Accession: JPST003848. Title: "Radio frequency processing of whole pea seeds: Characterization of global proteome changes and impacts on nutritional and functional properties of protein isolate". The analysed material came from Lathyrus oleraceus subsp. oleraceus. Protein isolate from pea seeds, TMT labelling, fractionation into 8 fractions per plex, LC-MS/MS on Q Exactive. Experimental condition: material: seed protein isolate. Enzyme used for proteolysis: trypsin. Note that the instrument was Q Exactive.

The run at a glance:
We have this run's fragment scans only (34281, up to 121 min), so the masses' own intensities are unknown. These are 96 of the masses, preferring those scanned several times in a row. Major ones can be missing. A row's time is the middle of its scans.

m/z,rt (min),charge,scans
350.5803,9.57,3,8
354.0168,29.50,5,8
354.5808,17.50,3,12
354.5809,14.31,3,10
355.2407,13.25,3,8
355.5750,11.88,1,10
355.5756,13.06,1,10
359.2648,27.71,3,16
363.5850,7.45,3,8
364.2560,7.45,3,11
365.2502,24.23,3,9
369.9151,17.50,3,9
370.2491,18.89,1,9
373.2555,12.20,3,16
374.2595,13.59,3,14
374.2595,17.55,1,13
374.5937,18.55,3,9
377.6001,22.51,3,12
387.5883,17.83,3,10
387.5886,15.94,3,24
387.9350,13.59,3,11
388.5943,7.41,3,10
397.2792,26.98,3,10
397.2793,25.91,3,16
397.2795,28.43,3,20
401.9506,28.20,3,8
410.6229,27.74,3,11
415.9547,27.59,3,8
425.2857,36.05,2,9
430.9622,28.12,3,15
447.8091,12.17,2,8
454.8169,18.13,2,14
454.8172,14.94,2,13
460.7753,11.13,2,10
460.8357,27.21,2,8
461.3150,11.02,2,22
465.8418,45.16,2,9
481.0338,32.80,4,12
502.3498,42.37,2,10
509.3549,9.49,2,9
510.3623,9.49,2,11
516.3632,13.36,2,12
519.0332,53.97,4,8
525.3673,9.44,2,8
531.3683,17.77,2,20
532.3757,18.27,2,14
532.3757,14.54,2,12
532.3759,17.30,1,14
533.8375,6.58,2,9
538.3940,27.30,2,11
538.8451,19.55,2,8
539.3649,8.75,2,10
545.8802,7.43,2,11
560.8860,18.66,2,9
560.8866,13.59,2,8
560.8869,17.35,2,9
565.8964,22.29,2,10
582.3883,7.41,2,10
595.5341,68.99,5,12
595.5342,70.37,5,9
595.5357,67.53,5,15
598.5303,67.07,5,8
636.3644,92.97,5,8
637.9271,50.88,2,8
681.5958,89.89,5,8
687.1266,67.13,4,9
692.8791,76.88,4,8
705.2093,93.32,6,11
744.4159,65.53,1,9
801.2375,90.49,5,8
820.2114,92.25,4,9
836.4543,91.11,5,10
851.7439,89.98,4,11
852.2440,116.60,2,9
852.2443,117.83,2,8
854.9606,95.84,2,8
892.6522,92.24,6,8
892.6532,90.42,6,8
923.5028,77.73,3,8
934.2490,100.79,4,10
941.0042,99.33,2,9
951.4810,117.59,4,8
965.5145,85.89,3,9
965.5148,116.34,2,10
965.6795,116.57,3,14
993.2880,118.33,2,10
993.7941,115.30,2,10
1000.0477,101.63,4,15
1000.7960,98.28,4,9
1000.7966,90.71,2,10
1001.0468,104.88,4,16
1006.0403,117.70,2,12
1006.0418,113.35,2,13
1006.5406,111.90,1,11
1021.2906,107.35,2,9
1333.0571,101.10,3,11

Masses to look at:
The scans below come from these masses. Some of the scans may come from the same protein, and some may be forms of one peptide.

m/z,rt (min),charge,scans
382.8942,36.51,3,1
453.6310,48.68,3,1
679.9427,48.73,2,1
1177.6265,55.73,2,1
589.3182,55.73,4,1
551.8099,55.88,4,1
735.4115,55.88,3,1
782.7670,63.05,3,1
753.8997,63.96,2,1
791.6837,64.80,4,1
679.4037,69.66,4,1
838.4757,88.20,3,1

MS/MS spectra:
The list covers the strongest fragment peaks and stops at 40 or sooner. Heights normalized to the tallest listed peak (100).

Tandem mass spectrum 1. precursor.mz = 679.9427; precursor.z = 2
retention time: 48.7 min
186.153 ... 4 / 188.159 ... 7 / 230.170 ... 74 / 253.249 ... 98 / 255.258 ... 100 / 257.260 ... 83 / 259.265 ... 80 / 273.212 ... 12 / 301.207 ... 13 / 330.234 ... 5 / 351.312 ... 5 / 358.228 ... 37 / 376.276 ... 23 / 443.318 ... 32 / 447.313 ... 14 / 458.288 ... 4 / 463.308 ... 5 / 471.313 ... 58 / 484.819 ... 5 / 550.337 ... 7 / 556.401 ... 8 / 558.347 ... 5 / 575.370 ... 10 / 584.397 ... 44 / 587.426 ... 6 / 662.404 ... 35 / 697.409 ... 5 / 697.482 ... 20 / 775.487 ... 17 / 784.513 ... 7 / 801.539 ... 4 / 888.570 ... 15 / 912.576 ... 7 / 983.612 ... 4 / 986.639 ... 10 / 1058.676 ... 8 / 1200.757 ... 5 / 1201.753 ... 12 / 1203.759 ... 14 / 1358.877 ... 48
Likeliest peptide: (tmt)-AGIIISQAK(tmt)
P(correct): 0.99
Ions assigned: {"cleaved tag": 230.170, "a1": 273.212, "b1": 301.207, "a2": 330.234, "b2": 358.228, "y1": 376.276, "a3": 443.318, "y2": 447.313, "b3": 471.313, "a4": 556.401, "y3-NH3": 558.347, "y3": 575.370, "b4": 584.397, "y4": 662.404, "b5": 697.482, "y5": 775.487, "b6": 784.513, "y6": 888.570, "b7": 912.576, "b8": 983.612, "y8": 1058.676, "p": 1358.877}

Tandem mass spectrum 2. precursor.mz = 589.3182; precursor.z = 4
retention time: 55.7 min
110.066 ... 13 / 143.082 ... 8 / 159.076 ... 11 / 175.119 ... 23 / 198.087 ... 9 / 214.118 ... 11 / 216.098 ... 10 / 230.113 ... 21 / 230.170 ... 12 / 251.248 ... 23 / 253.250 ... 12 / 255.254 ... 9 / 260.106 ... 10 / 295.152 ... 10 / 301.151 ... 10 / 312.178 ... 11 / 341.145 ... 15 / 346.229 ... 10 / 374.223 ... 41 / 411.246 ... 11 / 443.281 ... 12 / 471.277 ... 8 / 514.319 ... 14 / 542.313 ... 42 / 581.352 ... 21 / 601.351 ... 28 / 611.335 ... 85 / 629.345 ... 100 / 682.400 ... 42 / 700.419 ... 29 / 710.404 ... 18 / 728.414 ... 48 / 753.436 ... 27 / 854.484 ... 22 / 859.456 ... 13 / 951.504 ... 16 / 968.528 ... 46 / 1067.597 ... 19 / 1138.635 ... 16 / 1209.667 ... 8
Likeliest peptide: (tmt)-GSPASVMQSAAAVNTATGLVHR
P(correct): 0.99
Ions assigned: {"AA internal": 143.082, "AS internal": 159.076, "y1": 175.119, "QS-H2O internal": 198.087, "VN internal": 214.118, "QS internal": 216.098, "SAA internal": 230.113, "cleaved tag": 230.170, "MQ internal": 260.106, "y2-NH3": 295.152, "SAAA internal": 301.151, "y2": 312.178, "a2": 346.229, "b2": 374.223, "y3": 411.246, "a3": 443.281, "b3": 471.277, "a4": 514.319, "b4": 542.313, "y5": 581.352, "a5": 601.351, "b5-H2O": 611.335, "b5": 629.345, "y6": 682.400, "a6": 700.419, "b6-H2O": 710.404, "b6": 728.414, "y7": 753.436, "y8": 854.484, "b7": 859.456, "y9-NH3": 951.504, "y9": 968.528, "y10": 1067.597, "y11": 1138.635, "y12": 1209.667}

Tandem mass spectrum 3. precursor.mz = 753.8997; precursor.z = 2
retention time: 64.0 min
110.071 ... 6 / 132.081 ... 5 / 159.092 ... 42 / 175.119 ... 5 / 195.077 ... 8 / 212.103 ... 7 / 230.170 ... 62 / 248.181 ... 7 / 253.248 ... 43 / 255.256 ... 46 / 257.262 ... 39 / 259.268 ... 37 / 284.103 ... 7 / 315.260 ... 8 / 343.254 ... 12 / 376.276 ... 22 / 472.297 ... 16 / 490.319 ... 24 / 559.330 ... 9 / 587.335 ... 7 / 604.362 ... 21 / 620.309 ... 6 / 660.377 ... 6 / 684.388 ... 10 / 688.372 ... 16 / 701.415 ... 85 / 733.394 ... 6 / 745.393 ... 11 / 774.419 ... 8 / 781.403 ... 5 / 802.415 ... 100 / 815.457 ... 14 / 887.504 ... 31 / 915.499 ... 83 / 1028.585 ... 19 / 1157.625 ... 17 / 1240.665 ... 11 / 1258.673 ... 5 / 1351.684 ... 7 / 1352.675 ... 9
Likeliest peptide: [+229.1629]-GLC[+45.9877]AIAQAESLR
P(correct): 0.85
Ions assigned: {"y1": 175.119, "cleaved tag": 230.170, "b4": 620.309, "b5": 733.394, "p-NH3++": 745.393, "y7": 774.419, "y8": 887.504}
Probable second peptide in the scan: (tmt)-IESEGGLIETWNPNNK(tmt)/3 at m/z 753.74, with y1 376.276, b2 472.297, y2 490.319, b3 559.330, y3 604.362, b4 688.372, y4 701.415, b6 802.415, y5 815.457, b7 915.499, b8 1028.585, b9 1157.625, b10 1258.673

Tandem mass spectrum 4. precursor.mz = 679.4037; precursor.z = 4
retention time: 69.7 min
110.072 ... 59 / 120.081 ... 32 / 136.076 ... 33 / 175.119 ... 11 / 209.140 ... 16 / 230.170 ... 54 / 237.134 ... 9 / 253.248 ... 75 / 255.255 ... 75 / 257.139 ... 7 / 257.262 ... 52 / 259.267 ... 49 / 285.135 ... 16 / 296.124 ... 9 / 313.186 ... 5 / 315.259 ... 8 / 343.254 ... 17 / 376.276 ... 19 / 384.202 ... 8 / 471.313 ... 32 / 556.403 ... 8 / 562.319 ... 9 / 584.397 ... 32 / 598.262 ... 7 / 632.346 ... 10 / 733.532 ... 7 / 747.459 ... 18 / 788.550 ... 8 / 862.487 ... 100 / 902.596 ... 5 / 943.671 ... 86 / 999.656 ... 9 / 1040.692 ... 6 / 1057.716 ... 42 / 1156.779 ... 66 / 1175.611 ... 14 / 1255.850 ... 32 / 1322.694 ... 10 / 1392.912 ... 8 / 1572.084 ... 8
Likeliest peptide: (tmt)-LQLYDPSEFHVVNPLK(tmt)K(tmt)
P(correct): 0.99
Ions assigned: {"immonium H": 110.072, "immonium F": 120.081, "immonium Y": 136.076, "HV-CO internal": 209.140, "cleaved tag": 230.170, "HV internal": 237.134, "FH-CO internal": 257.139, "FH internal": 285.135, "VVN internal": 313.186, "a1": 315.259, "b1": 343.254, "y1": 376.276, "FHV internal": 384.202, "b2": 471.313, "a3": 556.403, "b3": 584.397, "PSEFH internal": 598.262, "y2": 733.532, "b4": 747.459, "b5": 862.487, "y4": 943.671, "y5-NH3": 1040.692, "y5": 1057.716, "y6": 1156.779, "b8": 1175.611, "y7": 1255.850, "b9": 1322.694, "y8": 1392.912}

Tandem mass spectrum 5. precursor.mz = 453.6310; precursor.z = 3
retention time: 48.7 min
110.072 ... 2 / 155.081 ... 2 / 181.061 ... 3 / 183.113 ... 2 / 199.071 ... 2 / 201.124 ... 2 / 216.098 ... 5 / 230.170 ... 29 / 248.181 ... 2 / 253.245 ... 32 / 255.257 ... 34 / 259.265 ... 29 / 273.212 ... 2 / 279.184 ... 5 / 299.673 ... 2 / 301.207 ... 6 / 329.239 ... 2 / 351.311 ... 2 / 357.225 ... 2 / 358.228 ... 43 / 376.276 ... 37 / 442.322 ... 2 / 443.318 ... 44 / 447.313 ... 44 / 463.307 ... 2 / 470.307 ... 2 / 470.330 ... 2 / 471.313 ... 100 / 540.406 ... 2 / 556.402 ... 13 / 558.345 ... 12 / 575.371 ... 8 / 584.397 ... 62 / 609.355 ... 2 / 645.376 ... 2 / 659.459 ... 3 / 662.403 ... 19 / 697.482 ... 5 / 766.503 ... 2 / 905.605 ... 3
The same neutral mass as scan 1, at another charge and at about the same time. Recurring here: that scan's b2, b3, b4, b5, y1, y2, y3 and y4.
Likeliest peptide: (tmt)-AGIIISQAK(tmt)
P(correct): 0.99
Ions assigned: {"IS-H2O internal": 183.113, "IS internal": 201.124, "SQ internal": 216.098, "cleaved tag": 230.170, "a1": 273.212, "b1": 301.207, "b2": 358.228, "y1": 376.276, "a3": 443.318, "y2": 447.313, "b3": 471.313, "a4": 556.402, "y3-NH3": 558.345, "y3": 575.371, "b4": 584.397, "y4-NH3": 645.376, "y4": 662.403, "b5": 697.482, "b6-H2O": 766.503}

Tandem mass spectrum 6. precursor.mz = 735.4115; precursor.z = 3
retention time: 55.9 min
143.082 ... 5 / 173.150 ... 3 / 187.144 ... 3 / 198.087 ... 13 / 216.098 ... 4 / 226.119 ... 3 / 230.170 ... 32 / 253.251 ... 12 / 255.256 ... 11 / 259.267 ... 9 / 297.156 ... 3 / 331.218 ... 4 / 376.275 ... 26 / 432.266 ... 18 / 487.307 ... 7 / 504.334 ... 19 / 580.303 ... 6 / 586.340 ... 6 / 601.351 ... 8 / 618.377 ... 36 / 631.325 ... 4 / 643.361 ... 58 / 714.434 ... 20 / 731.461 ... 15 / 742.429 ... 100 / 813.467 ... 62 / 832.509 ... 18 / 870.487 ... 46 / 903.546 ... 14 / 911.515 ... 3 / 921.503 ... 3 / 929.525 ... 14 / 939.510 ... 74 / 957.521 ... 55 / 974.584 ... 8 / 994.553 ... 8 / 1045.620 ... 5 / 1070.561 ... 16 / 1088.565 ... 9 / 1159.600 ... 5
Likeliest peptide: (tmt)-TTPGGVAGSMAAAATLNQK(tmt)
P(correct): 0.99
Ions assigned: {"AA internal": 143.082, "AGS-H2O internal": 198.087, "AGS internal": 216.098, "cleaved tag": 230.170, "b1": 331.218, "y1": 376.275, "b2": 432.266, "y2-NH3": 487.307, "y2": 504.334, "b4": 586.340, "y3-NH3": 601.351, "y3": 618.377, "b5": 643.361, "y4-NH3": 714.434, "y4": 731.461, "b6": 742.429, "b7": 813.467, "y5": 832.509, "b8": 870.487, "y6": 903.546, "a9": 929.525, "b9-H2O": 939.510, "b9": 957.521, "y7": 974.584, "y8": 1045.620, "b10": 1088.565, "b11": 1159.600}

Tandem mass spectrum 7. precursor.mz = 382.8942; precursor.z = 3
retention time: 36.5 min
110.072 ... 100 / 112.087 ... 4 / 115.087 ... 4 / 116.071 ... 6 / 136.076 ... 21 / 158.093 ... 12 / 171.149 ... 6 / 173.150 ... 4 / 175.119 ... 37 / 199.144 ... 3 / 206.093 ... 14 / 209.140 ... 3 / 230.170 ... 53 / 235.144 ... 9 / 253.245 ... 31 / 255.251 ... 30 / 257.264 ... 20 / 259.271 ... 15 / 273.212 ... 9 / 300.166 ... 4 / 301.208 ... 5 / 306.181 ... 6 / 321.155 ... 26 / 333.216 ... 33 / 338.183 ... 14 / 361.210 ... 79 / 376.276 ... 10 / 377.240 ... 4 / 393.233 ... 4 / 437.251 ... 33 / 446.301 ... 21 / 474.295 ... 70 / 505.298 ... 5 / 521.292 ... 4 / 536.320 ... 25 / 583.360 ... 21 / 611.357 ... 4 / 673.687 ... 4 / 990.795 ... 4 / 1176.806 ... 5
Likeliest peptide: (tmt)-MLHVVYR
P(correct): 0.99
Ions assigned: {"immonium H": 110.072, "immonium R-NH3": 112.087, "immonium Y": 136.076, "y1-NH3": 158.093, "VV-CO internal": 171.149, "y1": 175.119, "VV internal": 199.144, "cleaved tag": 230.170, "b3++": 306.181, "y2-NH3": 321.155, "a1": 333.216, "y2": 338.183, "b1": 361.210, "y3": 437.251, "a2": 446.301, "b2": 474.295, "y4": 536.320, "a3": 583.360, "b3": 611.357}

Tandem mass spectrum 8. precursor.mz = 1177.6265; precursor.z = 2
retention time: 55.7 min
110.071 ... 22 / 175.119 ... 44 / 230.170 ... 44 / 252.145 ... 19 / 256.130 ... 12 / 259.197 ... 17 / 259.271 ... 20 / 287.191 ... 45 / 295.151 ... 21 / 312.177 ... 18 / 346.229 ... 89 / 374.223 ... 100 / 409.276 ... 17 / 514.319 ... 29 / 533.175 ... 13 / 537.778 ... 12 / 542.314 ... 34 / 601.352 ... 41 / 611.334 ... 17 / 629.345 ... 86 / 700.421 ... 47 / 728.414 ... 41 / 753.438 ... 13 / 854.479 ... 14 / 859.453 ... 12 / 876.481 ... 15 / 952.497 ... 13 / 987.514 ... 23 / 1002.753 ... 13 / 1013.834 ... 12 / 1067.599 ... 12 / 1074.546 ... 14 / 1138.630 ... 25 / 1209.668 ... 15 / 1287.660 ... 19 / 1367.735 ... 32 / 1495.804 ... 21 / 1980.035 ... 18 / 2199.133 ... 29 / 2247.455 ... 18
The same neutral mass as scan 2, at another charge and at about the same time. The peaks in common include that scan's b7, y1, y2, y7, y8, y10, y11 and y12.
Likeliest peptide: (tmt)-GSPASVMQSAAAVNTATGLVHR
P(correct): 0.99
Ions assigned: {"immonium H": 110.071, "y1": 175.119, "cleaved tag": 230.170, "SPA internal": 256.130, "a1": 259.197, "b1": 287.191, "y2-NH3": 295.151, "y2": 312.177, "a2": 346.229, "b2": 374.223, "a4": 514.319, "b4": 542.314, "a5": 601.352, "b5-H2O": 611.334, "b5": 629.345, "a6": 700.421, "b6": 728.414, "y7": 753.438, "y8": 854.479, "b7": 859.453, "b8": 987.514, "y10": 1067.599, "b9": 1074.546, "y11": 1138.630, "y12": 1209.668, "b12": 1287.660, "y14": 1367.735, "y15": 1495.804}

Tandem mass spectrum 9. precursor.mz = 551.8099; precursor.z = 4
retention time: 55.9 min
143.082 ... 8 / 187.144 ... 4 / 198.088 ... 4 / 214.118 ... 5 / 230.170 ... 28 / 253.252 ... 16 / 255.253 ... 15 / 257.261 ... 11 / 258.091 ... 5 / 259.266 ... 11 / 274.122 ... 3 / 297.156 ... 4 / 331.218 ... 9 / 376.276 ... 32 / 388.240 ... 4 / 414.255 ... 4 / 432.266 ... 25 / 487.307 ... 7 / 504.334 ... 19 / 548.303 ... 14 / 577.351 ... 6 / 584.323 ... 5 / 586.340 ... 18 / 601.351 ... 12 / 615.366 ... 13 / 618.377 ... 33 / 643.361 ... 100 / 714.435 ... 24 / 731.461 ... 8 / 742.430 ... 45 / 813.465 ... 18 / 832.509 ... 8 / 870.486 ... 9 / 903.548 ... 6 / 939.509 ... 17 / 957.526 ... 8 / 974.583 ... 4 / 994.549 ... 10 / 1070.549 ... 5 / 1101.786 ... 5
The same neutral mass as scan 6, in a different charge state and at about the same time. The peaks in common include scan 6's b9, y1, y2, y3, y4, y5, y6 and y7.
Likeliest peptide: (tmt)-TTPGGVAGSMAAAATLNQK(tmt)
P(correct): 0.99
Ions assigned: {"AA internal": 143.082, "GGV internal": 214.118, "cleaved tag": 230.170, "MAA internal": 274.122, "b1": 331.218, "y1": 376.276, "b2-H2O": 414.255, "b2": 432.266, "y2-NH3": 487.307, "y2": 504.334, "b4": 586.340, "y3-NH3": 601.351, "a5": 615.366, "y3": 618.377, "b5": 643.361, "y4-NH3": 714.435, "y4": 731.461, "b6": 742.430, "b7": 813.465, "y5": 832.509, "b8": 870.486, "y6": 903.548, "b9-H2O": 939.509, "b9": 957.526, "y7": 974.583, "b10-H2O": 1070.549}

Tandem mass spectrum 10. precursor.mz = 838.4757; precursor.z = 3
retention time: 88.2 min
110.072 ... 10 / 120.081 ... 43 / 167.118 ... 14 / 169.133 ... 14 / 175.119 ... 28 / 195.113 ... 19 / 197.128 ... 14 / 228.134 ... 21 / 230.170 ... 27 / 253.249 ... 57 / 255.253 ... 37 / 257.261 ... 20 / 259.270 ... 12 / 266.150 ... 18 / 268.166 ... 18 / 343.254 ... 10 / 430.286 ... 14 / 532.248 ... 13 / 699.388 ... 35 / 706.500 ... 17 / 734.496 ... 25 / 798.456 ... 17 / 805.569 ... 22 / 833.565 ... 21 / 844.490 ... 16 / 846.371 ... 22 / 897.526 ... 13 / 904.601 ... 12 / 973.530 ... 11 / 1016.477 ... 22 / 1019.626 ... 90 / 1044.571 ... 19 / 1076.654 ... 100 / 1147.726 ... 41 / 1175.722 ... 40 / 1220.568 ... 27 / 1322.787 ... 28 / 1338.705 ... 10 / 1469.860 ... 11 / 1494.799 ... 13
Likeliest peptide: (tmt)-K(tmt)FVADGVFFAELNEVLTR
P(correct): 0.99
Ions assigned: {"immonium F": 120.081, "y1": 175.119, "LN internal": 228.134, "cleaved tag": 230.170, "a2": 706.500, "b2": 734.496, "a3": 805.569, "b3": 833.565, "y7": 844.490, "b4": 904.601, "y8": 973.530, "b5": 1019.626, "y9": 1044.571, "b6": 1076.654, "a7": 1147.726, "b7": 1175.722, "b8": 1322.787, "y11": 1338.705, "b9": 1469.860, "y13": 1494.799}

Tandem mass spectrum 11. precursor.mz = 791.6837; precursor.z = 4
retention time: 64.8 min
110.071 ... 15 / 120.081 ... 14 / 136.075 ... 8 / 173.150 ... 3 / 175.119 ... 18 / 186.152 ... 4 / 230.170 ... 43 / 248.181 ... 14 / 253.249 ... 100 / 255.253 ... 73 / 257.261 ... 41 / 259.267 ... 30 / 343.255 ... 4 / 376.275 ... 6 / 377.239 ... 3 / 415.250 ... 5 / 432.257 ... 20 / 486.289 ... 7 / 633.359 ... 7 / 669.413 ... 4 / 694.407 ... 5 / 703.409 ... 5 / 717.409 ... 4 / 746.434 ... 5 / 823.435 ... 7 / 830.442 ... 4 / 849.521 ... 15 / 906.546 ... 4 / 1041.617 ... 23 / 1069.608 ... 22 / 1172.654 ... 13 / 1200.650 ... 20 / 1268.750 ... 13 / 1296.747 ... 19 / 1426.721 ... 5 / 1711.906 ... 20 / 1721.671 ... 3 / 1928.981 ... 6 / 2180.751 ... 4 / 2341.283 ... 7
Likeliest peptide: (tmt)-FK(tmt)DGYMISSGQPVK(tmt)DYIDSAVR
P(correct): 0.90
Ions assigned: {"immonium F": 120.081, "immonium Y": 136.075, "y1": 175.119, "cleaved tag": 230.170, "b1": 377.239, "y4": 432.257, "PVK(tmt)D internal": 669.413, "y7": 823.435, "y13-NH3++": 830.442, "b3": 849.521, "b4": 906.546, "a5": 1041.617, "b5": 1069.608, "a6": 1172.654, "b6": 1200.650, "b15": 2341.283}

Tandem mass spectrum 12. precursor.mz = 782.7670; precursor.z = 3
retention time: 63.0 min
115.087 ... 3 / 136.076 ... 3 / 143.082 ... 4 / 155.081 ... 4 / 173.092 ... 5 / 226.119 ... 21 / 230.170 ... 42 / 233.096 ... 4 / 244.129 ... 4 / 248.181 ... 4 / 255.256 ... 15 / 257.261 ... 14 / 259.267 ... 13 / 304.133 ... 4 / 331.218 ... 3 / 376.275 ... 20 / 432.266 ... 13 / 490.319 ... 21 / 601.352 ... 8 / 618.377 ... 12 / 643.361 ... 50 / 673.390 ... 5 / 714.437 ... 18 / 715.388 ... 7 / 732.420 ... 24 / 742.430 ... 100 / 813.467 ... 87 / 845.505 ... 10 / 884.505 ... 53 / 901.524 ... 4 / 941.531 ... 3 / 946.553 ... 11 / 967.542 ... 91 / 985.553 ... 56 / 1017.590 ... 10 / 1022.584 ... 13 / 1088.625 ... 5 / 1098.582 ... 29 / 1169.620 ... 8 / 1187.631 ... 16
Likeliest peptide: (tmt)-TTPGGVAATMAAAATLNQNK(tmt)
P(correct): 0.99
Ions assigned: {"AA-CO internal": 115.087, "AA internal": 143.082, "PG internal": 155.081, "AT internal": 173.092, "AAT-H2O internal": 226.119, "cleaved tag": 230.170, "TM internal": 233.096, "AAT internal": 244.129, "ATM internal": 304.133, "b1": 331.218, "y1": 376.275, "b2": 432.266, "y2": 490.319, "y3-NH3": 601.352, "y3": 618.377, "b5": 643.361, "a6": 714.437, "y4-NH3": 715.388, "y4": 732.420, "b6": 742.430, "b7": 813.467, "y5": 845.505, "b8": 884.505, "y6": 946.553, "b9-H2O": 967.542, "b9": 985.553, "y7": 1017.590, "y8": 1088.625, "b10-H2O": 1098.582, "b11-H2O": 1169.620, "b11": 1187.631}

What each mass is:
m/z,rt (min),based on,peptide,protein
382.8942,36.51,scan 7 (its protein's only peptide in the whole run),(tmt)-MLHVVYR,Lactoylglutathione lyase (A0A9D4VGR2) (rests on one peptide)
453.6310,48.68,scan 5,(tmt)-AGIIISQAK(tmt),Amine oxidase (A0A9D4WPS3)
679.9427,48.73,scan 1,(tmt)-AGIIISQAK(tmt),Amine oxidase (A0A9D4WPS3)
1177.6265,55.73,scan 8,(tmt)-GSPASVMQSAAAVNTATGLVHR,SMP domain-containing protein (A0A9D4W6B4)
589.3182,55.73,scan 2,(tmt)-GSPASVMQSAAAVNTATGLVHR,SMP domain-containing protein (A0A9D4W6B4)
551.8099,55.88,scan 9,(tmt)-TTPGGVAGSMAAAATLNQK(tmt),a variant or close relative of SMP domain-containing protein (A0A9D4W6B4)
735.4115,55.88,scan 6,(tmt)-TTPGGVAGSMAAAATLNQK(tmt),a variant or close relative of SMP domain-containing protein (A0A9D4W6B4)
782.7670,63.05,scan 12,(tmt)-TTPGGVAATMAAAATLNQNK(tmt),SMP domain-containing protein (A0A9D4W6B4)
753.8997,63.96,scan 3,[+229.1629]-GLC[+45.9877]AIAQAESLR,40S ribosomal protein S3-3 (A0A9D4WB80)
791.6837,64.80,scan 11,(tmt)-FK(tmt)DGYMISSGQPVK(tmt)DYIDSAVR,40S ribosomal protein S3-3 (A0A9D4WB80)
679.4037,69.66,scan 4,(tmt)-LQLYDPSEFHVVNPLK(tmt)K(tmt),Amine oxidase (A0A9D4WPS3)
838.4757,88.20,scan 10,(tmt)-K(tmt)FVADGVFFAELNEVLTR,40S ribosomal protein S3-3 (A0A9D4WB80)

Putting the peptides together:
- Scans 1, 4 and 5: 2 peptides of Amine oxidase (KIW84_053182, A0A9D4WPS3). These scans cover residues 328-336 and 577-593 of its 732 residues.
- Scans 2, 6, 8, 9 and 12: 3 peptides of SMP domain-containing protein (KIW84_061670, A0A9D4W6B4) or of its close relatives.
- Scans 3, 10 and 11: 3 peptides of 40S ribosomal protein S3-3 (KIW84_063434, A0A9D4WB80). These scans cover residues 10-27, 95-106 and 152-173 of its 244 residues.